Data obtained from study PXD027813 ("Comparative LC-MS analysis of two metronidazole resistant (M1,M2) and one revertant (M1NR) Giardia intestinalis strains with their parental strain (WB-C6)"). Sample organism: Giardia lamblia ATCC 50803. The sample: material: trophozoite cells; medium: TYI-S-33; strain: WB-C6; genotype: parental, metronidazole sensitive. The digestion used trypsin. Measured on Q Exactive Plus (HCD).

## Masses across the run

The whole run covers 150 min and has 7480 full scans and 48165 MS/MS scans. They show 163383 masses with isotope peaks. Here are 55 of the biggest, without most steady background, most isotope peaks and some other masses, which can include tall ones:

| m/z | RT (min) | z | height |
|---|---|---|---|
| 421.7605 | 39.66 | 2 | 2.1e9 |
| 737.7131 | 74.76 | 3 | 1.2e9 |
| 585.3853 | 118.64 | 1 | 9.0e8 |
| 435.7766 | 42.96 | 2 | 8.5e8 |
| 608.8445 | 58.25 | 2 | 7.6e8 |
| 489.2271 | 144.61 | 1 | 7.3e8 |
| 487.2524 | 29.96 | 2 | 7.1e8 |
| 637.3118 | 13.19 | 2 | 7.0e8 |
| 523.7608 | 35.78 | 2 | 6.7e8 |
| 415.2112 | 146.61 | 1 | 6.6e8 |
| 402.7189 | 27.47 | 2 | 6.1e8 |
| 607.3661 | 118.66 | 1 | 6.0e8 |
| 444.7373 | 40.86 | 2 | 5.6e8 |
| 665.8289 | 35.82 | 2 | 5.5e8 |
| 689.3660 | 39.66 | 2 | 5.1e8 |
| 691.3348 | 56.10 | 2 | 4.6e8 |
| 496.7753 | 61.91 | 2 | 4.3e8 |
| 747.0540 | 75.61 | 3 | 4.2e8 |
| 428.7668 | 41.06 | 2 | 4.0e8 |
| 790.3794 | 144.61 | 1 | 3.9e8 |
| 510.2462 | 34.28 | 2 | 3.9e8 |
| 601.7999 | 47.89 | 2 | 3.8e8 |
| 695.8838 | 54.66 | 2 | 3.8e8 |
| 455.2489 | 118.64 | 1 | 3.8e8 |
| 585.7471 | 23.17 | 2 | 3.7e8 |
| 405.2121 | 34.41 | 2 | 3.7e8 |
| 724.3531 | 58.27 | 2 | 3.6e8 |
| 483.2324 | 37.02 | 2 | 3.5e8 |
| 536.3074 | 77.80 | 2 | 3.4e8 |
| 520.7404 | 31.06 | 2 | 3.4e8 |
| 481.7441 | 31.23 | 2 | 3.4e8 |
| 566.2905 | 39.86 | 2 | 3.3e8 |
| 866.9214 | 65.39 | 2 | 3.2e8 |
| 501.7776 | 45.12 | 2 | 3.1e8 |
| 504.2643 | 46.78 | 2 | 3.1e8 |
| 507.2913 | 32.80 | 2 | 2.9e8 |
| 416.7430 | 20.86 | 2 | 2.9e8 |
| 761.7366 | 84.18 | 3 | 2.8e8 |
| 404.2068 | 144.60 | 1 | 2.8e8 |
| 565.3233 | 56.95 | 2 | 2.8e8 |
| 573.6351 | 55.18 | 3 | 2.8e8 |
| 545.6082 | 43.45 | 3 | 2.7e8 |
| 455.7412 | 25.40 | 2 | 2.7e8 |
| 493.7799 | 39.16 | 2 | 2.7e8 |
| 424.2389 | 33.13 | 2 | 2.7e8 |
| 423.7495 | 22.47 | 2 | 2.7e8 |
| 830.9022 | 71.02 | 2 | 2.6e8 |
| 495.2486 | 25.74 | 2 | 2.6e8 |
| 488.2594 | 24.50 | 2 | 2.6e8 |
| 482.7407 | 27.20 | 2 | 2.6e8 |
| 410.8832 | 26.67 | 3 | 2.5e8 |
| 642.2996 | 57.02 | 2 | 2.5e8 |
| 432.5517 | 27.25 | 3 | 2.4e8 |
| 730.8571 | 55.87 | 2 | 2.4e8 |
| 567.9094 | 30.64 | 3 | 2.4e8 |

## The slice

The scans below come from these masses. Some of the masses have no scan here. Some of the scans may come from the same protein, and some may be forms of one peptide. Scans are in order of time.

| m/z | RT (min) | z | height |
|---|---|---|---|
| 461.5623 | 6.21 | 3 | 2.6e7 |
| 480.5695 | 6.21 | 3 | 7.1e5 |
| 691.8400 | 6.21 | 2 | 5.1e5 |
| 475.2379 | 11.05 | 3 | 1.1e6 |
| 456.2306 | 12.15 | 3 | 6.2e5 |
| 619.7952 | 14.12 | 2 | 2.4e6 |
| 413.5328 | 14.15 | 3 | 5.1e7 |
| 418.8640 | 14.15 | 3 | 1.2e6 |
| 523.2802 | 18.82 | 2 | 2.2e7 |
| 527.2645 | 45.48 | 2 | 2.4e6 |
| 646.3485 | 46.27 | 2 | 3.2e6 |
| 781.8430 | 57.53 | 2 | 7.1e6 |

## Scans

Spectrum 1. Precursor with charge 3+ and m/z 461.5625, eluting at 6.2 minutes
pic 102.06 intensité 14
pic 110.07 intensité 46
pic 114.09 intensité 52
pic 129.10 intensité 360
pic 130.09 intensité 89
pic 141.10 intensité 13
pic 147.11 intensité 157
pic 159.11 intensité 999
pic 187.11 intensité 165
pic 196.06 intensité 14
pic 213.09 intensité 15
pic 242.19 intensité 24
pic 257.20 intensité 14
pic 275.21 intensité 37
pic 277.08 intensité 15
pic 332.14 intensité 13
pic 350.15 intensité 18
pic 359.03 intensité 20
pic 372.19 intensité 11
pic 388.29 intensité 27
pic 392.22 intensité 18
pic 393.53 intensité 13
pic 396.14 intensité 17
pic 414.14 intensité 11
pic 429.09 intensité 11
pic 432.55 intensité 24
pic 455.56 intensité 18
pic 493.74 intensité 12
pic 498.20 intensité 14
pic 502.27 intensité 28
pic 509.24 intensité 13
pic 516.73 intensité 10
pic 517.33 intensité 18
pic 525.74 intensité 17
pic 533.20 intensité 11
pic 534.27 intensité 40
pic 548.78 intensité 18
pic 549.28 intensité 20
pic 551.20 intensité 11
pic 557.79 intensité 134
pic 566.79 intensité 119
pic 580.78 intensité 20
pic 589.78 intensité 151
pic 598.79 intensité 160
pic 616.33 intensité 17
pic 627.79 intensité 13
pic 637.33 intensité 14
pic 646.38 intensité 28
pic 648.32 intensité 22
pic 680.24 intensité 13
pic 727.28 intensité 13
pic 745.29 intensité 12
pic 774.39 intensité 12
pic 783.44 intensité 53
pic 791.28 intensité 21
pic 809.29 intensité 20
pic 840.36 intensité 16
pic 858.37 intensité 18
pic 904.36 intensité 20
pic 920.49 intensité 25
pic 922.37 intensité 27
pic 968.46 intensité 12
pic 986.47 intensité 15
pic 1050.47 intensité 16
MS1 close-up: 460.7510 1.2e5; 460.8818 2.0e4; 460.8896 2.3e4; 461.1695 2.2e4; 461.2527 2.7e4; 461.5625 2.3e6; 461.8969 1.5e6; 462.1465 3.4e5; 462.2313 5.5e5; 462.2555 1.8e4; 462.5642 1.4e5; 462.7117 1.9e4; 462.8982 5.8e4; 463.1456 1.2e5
Fragment ions: immonium E (102.06), immonium H (110.07), y1-H2O (129.10), y1-NH3 (130.09), y1 (147.11), a2 (159.11), b2 (187.11), LK internal (242.19), y2-H2O (257.20), y2 (275.21), EM[Oxidation] internal (277.08), y3 (388.29), y6^2 (392.22), EM[Oxidation]H internal (414.14), y10^3 (432.55), parent-H2O^3 (455.56), b8^2 (498.20), y8-CH4SO^2 (502.27), HEEL internal (509.24), y4 (517.33), y8^2 (534.27), EM[Oxidation]HH internal (551.20), y9-CH4SO^2 (566.79), y9-H2O^2 (589.78), y9^2 (598.79), y10-CH4SO^2 (616.33), y5 (646.38), y10^2 (648.32), y6 (783.44), y7 (920.49)
Top candidate: SVEM[Oxidation]HHEELKK (confident)

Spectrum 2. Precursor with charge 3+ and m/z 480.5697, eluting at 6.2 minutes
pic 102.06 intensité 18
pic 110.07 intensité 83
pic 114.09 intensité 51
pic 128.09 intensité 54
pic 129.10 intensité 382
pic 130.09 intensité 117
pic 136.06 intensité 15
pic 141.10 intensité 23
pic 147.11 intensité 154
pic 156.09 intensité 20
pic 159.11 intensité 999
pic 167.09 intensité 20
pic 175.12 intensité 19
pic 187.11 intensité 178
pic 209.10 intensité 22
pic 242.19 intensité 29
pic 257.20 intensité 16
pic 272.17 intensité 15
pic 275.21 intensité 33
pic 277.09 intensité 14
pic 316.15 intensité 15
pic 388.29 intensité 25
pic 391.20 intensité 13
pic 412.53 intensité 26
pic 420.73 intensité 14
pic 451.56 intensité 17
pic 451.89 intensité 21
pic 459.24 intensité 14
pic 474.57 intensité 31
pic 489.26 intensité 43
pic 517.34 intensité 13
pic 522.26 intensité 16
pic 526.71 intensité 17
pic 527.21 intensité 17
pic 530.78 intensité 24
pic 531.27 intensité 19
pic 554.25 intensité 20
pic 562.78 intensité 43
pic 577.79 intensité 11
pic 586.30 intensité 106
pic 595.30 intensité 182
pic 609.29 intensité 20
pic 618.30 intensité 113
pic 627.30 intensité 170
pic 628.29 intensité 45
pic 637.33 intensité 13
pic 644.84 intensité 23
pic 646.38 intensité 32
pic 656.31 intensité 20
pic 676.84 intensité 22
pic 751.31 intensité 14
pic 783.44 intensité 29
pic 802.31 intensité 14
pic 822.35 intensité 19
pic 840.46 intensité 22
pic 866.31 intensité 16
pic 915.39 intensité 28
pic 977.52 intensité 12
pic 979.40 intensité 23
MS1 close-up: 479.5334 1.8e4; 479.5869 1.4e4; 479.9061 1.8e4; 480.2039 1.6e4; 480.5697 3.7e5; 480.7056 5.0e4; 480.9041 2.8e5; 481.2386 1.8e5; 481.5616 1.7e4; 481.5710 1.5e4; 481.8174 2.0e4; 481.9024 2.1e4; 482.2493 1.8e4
Compared with scan 1, the neutral mass is about 57.02 Da heavier. Shared peaks include scan 1's b2, y1, y2, y3, y4 and y5. Moved by the same mass, divided by the ion's charge: that scan's b8^2 to 526.71, y6 to 840.46, y6^2 to 420.73, y7 to 977.52, y8^2 to 562.78.
Fragment ions: immonium E (102.06), immonium H (110.07), y1-H2O (129.10), y1-NH3 (130.09), y1 (147.11), a2 (159.11), b2 (187.11), LK internal (242.19), y2-H2O (257.20), y2 (275.21), EM[Oxidation] internal (277.09), b3 (316.15), y3 (388.29), y6^2 (420.73), y10^3 (451.56), y10^3 iso1 (451.89), parent-CH4SO^3 (459.24), parent-H2O^3 (474.57), y7^2 (489.26), y4 (517.34), b8^2 (526.71), b8^2 iso1 (527.21), y8-CH4SO^2 (530.78), y8^2 (562.78), y9-CH4SO^2 (595.30), y9-H2O^2 (618.30), y9^2 (627.30), y10-CH4SO^2 (644.84), y5 (646.38), y10^2 (676.84), y6 (840.46), y7 (977.52)
Top candidate: SVEM[Oxidation]HH[Carbamidomethyl]EELKK (leaning) or SVEM[Oxidation]H[Carbamidomethyl]HEELKK (doubtful)

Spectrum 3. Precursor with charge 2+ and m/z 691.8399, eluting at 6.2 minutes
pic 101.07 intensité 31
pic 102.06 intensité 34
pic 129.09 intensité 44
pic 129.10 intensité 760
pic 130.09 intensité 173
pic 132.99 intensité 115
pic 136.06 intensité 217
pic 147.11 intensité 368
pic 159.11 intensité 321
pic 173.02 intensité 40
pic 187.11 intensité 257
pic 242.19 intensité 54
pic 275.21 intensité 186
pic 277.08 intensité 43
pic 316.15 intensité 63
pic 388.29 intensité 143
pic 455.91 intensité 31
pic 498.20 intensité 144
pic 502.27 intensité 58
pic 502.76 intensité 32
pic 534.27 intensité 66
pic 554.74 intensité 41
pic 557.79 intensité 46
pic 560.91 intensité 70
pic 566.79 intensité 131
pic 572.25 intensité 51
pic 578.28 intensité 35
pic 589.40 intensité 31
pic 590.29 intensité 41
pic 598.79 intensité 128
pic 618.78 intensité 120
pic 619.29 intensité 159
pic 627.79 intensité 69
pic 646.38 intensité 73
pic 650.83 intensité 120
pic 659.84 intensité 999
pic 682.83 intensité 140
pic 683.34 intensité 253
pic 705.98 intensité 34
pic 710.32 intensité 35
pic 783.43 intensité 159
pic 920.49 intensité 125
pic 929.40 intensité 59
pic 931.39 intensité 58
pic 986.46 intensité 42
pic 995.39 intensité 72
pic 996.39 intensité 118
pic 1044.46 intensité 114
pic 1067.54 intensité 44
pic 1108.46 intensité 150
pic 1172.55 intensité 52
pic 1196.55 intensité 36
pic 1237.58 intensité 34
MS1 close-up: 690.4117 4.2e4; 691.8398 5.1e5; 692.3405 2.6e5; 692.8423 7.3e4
The same neutral mass as scan 1, in a different charge state and at about the same time. Shared peaks include that scan's y1, y2, y3, y5, y6, y7, y8^2 and y9^2.
Fragment ions: immonium E (102.06), y1-H2O (129.10), y1-NH3 (130.09), y1 (147.11), a2 (159.11), b2 (187.11), LK internal (242.19), y2 (275.21), EM[Oxidation] internal (277.08), b3 (316.15), y3 (388.29), b8^2 (498.20), y8-CH4SO^2 (502.27), y8^2 (534.27), b9^2 (554.74), y9-CH4SO^2 (566.79), y9^2 (598.79), b10^2 (618.78), b10^2 iso1 (619.29), y5 (646.38), parent-CH4SO^2 (659.84), parent-H2O^2 (682.83), parent-NH3^2 (683.34), y6 (783.43), y7 (920.49), b8-CH4SO (931.39), b8 (995.39), y8 (1067.54), b9 (1108.46), y9 (1196.55)
Top candidate: SVEM[Oxidation]HHEELKK (confident)

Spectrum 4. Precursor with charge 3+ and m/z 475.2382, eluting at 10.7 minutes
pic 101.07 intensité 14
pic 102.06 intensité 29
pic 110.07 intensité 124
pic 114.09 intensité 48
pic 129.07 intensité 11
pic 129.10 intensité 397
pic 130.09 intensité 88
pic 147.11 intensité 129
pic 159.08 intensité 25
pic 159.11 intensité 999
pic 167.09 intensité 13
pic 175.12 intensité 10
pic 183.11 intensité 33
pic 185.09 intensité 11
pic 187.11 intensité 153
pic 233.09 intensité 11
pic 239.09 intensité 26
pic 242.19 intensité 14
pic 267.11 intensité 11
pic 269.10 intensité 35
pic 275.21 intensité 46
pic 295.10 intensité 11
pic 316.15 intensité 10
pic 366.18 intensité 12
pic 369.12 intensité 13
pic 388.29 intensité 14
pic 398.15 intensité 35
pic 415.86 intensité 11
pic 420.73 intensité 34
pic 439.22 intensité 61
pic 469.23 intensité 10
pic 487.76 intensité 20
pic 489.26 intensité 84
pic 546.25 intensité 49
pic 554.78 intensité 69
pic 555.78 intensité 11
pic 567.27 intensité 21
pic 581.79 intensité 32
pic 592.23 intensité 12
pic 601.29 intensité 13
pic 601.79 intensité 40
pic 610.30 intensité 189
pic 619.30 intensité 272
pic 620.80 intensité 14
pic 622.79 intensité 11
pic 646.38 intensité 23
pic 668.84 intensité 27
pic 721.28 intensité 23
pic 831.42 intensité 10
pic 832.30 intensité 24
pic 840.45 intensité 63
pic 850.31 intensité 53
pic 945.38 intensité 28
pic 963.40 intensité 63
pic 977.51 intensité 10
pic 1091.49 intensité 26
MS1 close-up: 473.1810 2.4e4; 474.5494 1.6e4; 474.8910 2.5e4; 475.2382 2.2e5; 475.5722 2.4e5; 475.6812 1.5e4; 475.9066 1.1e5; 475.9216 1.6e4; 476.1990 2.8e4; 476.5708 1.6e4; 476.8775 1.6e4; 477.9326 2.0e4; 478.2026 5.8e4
Against scan 1, this peptide measures about 41.03 Da heavier. Shared peaks include scan 1's b2, y1, y2, y3 and y5. Moved by the same mass, divided by the ion's charge: scan 1's y8^2 to 554.78, y9^2 to 619.30, y10^2 to 668.84.
Fragment ions: immonium E (102.06), immonium H (110.07), y1-H2O (129.10), y1-NH3 (130.09), y1 (147.11), a2 (159.11), b2 (187.11), LK internal (242.19), MH internal (269.10), y2 (275.21), b3 (316.15), y3 (388.29), EMH internal (398.15), y6^2 (420.73), parent-H2O^3 (469.23), y7^2 (489.26), y8^2 (554.78), EMHH[Carbamidomethyl] internal (592.23), y9-H2O^2 (610.30), y9^2 (619.30), y5 (646.38), y10^2 (668.84), y6 (840.45), y7 (977.51)
Top candidate: SVEMHH[Carbamidomethyl]EELKK (leaning)

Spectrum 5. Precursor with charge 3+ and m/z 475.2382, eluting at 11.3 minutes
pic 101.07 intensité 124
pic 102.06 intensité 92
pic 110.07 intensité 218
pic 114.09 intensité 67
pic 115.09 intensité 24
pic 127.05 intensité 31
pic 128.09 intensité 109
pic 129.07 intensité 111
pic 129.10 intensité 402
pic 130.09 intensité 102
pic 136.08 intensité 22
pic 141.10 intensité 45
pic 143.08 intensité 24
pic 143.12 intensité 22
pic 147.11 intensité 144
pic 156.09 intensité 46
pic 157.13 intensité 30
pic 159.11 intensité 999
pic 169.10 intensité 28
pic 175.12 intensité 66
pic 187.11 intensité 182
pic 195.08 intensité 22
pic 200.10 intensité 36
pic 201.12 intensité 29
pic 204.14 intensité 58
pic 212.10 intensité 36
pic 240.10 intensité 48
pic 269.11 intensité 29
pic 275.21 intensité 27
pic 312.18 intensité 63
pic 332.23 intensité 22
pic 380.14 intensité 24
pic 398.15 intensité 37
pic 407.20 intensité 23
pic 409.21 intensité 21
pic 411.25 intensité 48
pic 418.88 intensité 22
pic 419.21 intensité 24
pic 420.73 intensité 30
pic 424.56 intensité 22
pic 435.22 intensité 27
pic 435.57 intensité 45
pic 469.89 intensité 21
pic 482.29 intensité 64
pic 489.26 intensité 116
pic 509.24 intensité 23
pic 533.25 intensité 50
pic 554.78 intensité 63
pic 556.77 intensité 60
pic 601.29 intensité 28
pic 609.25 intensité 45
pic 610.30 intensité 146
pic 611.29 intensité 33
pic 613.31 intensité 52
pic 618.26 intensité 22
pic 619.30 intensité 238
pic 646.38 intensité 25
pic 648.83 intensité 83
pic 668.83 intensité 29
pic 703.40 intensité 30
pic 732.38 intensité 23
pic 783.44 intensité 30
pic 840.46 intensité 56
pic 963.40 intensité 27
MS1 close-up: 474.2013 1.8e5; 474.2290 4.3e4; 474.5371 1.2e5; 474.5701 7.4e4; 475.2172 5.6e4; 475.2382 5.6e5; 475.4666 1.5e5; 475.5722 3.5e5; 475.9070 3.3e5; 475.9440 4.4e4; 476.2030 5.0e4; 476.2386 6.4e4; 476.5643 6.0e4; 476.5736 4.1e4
Fragment ions: immonium E (102.06), immonium H (110.07), y1-H2O (129.10), y1-NH3 (130.09), y1 (147.11), a2 (159.11), b2-H2O (169.10), b2 (187.11), MH internal (269.11), y2 (275.21), EMH-H2O internal (380.14), EMH internal (398.15), y6^2 (420.73), y7^2 (489.26), y8^2 (554.78), y9-H2O^2 (610.30), y9^2 (619.30), y5 (646.38), y10^2 (668.83), y6 (840.46)
Top candidate: SVEMHH[Carbamidomethyl]EELKK (tentative) or SVEMHHE[Carbamidomethyl]ELKK (doubtful) or SVEMHHEE[Carbamidomethyl]LKK (doubtful)

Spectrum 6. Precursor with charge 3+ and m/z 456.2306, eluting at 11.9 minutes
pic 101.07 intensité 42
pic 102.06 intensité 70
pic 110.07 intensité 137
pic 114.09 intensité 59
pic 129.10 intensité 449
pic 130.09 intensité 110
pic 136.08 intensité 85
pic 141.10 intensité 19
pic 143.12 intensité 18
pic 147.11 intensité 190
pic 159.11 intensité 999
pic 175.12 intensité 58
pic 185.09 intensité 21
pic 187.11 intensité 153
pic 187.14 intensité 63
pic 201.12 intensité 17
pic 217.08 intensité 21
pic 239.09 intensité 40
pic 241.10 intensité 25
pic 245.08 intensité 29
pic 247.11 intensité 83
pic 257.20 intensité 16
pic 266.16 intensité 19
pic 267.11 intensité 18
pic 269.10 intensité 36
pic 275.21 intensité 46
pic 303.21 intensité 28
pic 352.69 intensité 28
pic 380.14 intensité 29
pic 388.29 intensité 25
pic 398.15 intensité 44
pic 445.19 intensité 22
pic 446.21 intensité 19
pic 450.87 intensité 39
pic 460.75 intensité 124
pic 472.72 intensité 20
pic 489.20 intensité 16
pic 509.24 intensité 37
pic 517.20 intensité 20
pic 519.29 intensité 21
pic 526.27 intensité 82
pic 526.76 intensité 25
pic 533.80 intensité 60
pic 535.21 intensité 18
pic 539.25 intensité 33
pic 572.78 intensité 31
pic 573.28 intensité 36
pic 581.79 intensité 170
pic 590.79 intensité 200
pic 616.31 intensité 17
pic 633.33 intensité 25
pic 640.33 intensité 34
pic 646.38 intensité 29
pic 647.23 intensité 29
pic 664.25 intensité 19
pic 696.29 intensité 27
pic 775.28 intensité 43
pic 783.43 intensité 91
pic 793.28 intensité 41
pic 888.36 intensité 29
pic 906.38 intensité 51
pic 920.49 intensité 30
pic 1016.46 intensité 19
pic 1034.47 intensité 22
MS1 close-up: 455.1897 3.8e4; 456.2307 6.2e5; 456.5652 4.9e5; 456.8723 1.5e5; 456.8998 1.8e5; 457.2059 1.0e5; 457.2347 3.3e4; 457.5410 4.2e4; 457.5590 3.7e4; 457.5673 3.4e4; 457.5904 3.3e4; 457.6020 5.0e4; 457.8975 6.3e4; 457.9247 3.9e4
Against scan 3, this peptide measures about 16.00 Da lighter. The peaks in common include that scan's b2, y1, y2, y3, y6 and y7. Shifted by that mass, divided by the ion's charge: that scan's y8^2 to 526.27, y9^2 to 590.79.
Fragment ions: immonium E (102.06), immonium H (110.07), y1-H2O (129.10), y1-NH3 (130.09), y1 (147.11), a2 (159.11), b2 (187.11), y2-H2O (257.20), MH internal (269.10), y2 (275.21), EMH-H2O internal (380.14), y3 (388.29), EMH internal (398.15), y7^2 (460.75), HEEL internal (509.24), y8^2 (526.27), EMHH internal (535.21), y9-H2O^2 (581.79), y9^2 (590.79), y10^2 (640.33), y6 (783.43), y7 (920.49)
Top candidate: SVEMHHEELKK (confident)

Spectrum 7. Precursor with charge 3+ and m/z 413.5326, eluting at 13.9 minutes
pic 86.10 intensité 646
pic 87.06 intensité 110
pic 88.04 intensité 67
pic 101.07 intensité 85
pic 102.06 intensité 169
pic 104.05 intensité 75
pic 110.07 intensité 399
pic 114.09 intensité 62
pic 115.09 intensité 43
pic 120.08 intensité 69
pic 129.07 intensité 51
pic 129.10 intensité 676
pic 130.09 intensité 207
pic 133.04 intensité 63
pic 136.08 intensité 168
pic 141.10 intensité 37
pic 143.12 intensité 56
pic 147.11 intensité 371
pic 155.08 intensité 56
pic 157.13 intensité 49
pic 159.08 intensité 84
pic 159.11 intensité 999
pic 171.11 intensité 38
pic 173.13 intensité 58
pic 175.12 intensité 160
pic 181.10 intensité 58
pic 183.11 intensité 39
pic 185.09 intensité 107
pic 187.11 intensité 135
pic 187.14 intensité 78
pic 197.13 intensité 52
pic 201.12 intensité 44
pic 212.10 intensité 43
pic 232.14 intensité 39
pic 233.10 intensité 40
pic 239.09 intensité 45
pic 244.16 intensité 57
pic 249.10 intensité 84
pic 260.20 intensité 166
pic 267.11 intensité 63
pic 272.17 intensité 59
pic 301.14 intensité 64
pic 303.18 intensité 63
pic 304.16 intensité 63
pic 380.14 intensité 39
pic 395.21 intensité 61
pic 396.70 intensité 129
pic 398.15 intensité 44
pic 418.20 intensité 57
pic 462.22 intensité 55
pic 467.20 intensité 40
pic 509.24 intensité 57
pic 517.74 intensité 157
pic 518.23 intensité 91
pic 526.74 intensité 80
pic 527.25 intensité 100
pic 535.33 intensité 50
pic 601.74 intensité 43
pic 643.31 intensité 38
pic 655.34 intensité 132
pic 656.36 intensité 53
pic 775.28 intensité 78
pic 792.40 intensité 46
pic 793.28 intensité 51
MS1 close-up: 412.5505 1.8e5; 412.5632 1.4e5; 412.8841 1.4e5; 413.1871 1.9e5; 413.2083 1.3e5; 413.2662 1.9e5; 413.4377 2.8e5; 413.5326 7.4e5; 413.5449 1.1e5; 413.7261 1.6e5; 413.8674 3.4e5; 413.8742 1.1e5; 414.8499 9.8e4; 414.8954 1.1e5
Relative to scan 6, the neutral mass is about 128.09 Da lighter. Recurring here: that scan's b2 and y1. Shifted by that mass, divided by the ion's charge: scan 6's y3 to 260.20 (y2 here), y6 to 655.34 (y5 here), y7 to 792.40 (y6 here), y7^2 to 396.70 (y6^2 here), y8^2 to 462.22 (y7^2 here).
Fragment ions: immonium L/I (86.10), immonium E (102.06), immonium M (104.05), immonium H (110.07), y1-H2O (129.10), y1-NH3 (130.09), y1 (147.11), a2 (159.11), b2 (187.11), HE-H2O internal (249.10), y2 (260.20), HE internal (267.11), EMH-H2O internal (380.14), y6^2 (396.70), EMH internal (398.15), y7^2 (462.22), HEEL internal (509.24), y8-H2O^2 (517.74), y8-NH3^2 (518.23), y8^2 (526.74), y8^2 iso1 (527.25), y5 (655.34), y6 (792.40)
Top candidate: SVEMHHEELK (confident)

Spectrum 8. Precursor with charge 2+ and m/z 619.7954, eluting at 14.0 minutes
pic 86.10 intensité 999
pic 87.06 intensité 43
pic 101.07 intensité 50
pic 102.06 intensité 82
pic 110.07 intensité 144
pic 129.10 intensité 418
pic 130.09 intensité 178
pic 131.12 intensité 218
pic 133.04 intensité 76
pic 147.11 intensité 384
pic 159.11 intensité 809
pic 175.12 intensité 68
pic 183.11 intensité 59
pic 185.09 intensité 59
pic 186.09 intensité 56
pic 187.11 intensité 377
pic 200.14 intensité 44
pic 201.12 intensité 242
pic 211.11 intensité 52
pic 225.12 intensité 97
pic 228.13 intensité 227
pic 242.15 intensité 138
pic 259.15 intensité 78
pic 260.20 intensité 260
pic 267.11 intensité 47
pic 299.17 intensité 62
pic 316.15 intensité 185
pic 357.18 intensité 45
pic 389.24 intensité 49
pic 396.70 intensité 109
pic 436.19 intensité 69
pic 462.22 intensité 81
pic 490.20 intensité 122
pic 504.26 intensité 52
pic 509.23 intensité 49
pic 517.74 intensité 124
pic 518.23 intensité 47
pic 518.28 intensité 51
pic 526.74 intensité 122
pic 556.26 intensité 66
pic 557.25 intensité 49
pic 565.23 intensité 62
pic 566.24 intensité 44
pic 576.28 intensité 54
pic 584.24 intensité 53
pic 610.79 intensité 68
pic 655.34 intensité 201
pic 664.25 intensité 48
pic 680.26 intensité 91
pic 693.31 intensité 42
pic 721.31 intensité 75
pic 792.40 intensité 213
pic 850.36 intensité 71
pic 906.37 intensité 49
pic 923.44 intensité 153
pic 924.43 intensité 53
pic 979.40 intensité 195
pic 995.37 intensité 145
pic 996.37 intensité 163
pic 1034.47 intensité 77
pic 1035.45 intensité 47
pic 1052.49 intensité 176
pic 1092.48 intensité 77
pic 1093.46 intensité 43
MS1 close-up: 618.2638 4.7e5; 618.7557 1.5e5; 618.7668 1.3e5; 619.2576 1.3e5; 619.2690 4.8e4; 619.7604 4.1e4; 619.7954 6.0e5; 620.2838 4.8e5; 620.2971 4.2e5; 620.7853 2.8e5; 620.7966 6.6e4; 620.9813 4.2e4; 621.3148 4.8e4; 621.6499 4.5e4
Same neutral mass as scan 7, in a different charge state and at about the same time. The peaks in common include scan 7's b2, y1, y2, y5, y6, y6^2, y7^2 and y8^2.
Fragment ions: immonium L/I (86.10), immonium E (102.06), immonium H (110.07), y1-H2O (129.10), y1-NH3 (130.09), y1 (147.11), a2 (159.11), b2 (187.11), y2 (260.20), HE internal (267.11), b3 (316.15), y3 (389.24), y6^2 (396.70), y7^2 (462.22), b8^2 (490.20), HEEL internal (509.23), y8-H2O^2 (517.74), y8-NH3^2 (518.23), y4 (518.28), y8^2 (526.74), a5 (556.26), b5-H2O (566.24), y9^2 (576.28), b5 (584.24), parent-H2O^2 (610.79), y5 (655.34), b6 (721.31), y6 (792.40), b7 (850.36), y7 (923.44), b8 (979.40), y8-H2O (1034.47), y8-NH3 (1035.45), y8 (1052.49), b9 (1092.48)
Top candidate: SVEMHHEELK (confident)

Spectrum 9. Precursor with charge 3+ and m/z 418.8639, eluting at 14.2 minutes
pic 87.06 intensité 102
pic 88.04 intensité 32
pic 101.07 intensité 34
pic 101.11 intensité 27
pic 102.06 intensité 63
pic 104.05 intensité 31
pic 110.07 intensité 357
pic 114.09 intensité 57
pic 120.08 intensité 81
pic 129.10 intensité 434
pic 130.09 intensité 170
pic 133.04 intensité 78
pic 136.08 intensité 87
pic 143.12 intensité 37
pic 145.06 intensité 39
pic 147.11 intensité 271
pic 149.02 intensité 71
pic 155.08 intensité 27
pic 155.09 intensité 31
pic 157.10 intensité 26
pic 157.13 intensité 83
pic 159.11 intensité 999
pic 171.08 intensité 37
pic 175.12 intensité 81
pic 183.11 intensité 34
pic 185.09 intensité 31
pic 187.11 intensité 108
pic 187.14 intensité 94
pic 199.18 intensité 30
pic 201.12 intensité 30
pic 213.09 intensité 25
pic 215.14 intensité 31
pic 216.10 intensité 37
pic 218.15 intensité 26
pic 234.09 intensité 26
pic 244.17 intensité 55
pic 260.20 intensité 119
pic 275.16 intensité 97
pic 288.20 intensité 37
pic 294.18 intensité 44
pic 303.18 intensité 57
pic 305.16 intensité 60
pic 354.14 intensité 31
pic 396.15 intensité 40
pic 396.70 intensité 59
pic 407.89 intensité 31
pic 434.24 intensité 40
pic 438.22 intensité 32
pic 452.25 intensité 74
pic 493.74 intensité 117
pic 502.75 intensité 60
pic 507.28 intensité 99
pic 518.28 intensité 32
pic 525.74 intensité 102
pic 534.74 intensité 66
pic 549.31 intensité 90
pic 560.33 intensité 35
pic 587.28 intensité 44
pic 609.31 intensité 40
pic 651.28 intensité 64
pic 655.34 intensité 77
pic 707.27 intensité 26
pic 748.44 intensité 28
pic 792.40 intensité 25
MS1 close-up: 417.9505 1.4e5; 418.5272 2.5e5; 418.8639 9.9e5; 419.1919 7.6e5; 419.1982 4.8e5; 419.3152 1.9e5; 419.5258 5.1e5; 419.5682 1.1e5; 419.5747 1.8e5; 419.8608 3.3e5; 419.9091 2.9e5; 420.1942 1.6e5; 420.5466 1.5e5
Compared with scan 8, this peptide measures about 15.99 Da heavier. Recurring here: that scan's b2, y1, y2, y4, y5, y6 and y6^2. Moved by the same mass, divided by the ion's charge: that scan's y8^2 to 534.74.
Fragment ions: immonium K (101.11), immonium E (102.06), immonium M (104.05), immonium H (110.07), y1-H2O (129.10), y1-NH3 (130.09), y1 (147.11), a2 (159.11), b2 (187.11), y2 (260.20), y6^2 (396.70), y8-CH4SO^2 (502.75), y4 (518.28), y8-H2O^2 (525.74), y8^2 (534.74), y5 (655.34), y6 (792.40)
Top candidate: SVEM[Oxidation]HHEELK (confident)

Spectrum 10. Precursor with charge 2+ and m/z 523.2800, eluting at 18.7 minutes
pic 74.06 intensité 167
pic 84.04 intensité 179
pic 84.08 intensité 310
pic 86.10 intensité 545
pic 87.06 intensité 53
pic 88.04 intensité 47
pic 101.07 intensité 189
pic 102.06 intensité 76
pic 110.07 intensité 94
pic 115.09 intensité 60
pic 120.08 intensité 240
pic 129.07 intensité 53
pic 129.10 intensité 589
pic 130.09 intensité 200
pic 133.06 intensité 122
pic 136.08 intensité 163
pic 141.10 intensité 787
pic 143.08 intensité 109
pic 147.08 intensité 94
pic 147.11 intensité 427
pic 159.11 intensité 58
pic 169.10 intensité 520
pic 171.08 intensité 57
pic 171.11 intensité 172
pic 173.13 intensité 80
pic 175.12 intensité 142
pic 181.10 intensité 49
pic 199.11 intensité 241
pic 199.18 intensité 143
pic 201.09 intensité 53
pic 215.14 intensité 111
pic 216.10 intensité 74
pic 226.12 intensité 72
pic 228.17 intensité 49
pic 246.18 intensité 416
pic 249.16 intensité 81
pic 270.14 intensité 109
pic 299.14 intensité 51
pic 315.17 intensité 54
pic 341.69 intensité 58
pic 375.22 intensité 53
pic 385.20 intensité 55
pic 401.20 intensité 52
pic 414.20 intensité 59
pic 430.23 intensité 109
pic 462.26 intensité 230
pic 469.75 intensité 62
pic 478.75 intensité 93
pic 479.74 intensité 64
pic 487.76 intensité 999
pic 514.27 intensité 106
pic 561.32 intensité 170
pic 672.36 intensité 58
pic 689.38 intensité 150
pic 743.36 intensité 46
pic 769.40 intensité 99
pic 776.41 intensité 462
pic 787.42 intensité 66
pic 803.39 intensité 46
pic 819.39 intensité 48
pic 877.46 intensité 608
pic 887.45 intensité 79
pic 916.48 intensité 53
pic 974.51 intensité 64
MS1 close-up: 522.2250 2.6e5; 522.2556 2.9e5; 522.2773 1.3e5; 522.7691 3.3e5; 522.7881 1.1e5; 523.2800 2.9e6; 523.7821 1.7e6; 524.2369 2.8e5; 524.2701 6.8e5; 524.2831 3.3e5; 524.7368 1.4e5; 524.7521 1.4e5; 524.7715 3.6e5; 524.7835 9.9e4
Fragment ions: immonium T (74.06), immonium E-H2O (84.04), immonium K-NH3 (84.08), immonium Q (101.07), immonium E (102.06), y1-H2O (129.10), y1-NH3 (130.09), a2 (141.10), y1 (147.11), b2 (169.10), PT-CO internal (171.11), PT-H2O internal (181.10), PT internal (199.11), SQ internal (216.10), y2-H2O (228.17), y2 (246.18), b3 (270.14), SQV internal (315.17), y3 (375.22), PTSQ internal (414.20), y8-H2O^2 (430.23), y4 (462.26), y9-H2O^2 (478.75), y9^2 (487.76), parent-H2O^2 (514.27), y5 (561.32), y6-NH3 (672.36), y6 (689.38), y7 (776.41), y8 (877.46), y9 (974.51)
Top candidate: APTSQVSEVK (confident)

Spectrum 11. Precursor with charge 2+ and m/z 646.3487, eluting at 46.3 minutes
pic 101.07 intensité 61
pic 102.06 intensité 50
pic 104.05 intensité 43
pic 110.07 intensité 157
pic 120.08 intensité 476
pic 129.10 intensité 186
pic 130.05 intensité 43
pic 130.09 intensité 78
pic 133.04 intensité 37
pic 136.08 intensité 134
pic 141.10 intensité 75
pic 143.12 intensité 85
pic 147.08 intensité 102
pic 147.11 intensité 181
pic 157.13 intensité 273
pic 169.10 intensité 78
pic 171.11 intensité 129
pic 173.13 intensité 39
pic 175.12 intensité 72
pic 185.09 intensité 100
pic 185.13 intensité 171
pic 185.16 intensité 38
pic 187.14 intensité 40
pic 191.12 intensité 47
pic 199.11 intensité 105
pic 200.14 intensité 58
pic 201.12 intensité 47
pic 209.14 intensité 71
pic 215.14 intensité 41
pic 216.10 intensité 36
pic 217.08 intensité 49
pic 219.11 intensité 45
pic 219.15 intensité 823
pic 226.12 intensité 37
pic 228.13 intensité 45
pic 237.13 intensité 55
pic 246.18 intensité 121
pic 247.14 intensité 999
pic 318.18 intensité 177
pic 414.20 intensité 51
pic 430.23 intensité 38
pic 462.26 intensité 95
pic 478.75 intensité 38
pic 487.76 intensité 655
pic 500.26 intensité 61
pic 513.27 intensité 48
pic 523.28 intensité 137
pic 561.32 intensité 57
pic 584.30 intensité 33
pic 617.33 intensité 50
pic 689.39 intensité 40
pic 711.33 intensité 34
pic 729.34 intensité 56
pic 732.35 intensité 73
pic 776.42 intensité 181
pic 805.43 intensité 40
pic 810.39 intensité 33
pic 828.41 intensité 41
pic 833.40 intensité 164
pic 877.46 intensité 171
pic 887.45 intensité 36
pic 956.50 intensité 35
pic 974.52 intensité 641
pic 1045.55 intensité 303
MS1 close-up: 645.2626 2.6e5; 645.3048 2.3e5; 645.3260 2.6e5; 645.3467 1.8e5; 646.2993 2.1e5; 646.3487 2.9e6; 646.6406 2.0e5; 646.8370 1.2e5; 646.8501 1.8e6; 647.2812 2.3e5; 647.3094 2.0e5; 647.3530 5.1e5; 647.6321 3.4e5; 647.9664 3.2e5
Against scan 10, the neutral mass is about 246.14 Da heavier. The peaks in common include scan 10's y2, y4, y5, y6, y7, y8, y9 and y9^2.
Fragment ions: immonium Q (101.07), immonium E (102.06), immonium F (120.08), y1-H2O (129.10), y1-NH3 (130.09), AP-CO internal (141.10), y1 (147.11), AP internal (169.10), PT-CO internal (171.11), FA-CO internal (191.12), PT internal (199.11), QV-CO internal (200.14), SQ internal (216.10), SE internal (217.08), FA internal (219.11), a2 (219.15), QV internal (228.13), y2 (246.18), b2 (247.14), b3 (318.18), PTSQ internal (414.20), y8-H2O^2 (430.23), y4 (462.26), y9-H2O^2 (478.75), y9^2 (487.76), PTSQV internal (513.27), y10^2 (523.28), y5 (561.32), y6 (689.39), y7 (776.42), y8 (877.46), y9-H2O (956.50), y9 (974.52), y10 (1045.55)
Top candidate: VFAPTSQVSEVK (confident)

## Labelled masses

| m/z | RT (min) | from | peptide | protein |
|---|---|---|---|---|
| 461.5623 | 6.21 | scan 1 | SVEM[Oxidation]HHEELKK | TEF1 |
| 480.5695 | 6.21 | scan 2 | SVEM[Oxidation]HH[Carbamidomethyl]EELKK (uncertain) | TEF1, if the peptide is right |
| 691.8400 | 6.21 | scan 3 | SVEM[Oxidation]HHEELKK | TEF1 |
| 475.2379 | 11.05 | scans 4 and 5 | SVEMHH[Carbamidomethyl]EELKK (uncertain) | TEF1, if the peptide is right |
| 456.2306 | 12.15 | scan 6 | SVEMHHEELKK | TEF1 |
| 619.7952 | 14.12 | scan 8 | SVEMHHEELK | TEF1 |
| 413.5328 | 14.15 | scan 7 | SVEMHHEELK | TEF1 |
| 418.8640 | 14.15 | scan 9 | SVEM[Oxidation]HHEELK | TEF1 |
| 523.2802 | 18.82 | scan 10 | APTSQVSEVK | TEF1 |
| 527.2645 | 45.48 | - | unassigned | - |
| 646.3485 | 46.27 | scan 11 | VFAPTSQVSEVK | TEF1 |
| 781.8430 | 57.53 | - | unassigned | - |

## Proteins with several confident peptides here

- Scans 1, 3, 6, 7, 8, 9, 10 and 11: 4 peptides of Elongation factor 1-alpha (TEF1, Q08046). These scans cover residues 248-270 of its 396 residues. Scans 2, 4 and 5 may belong here too.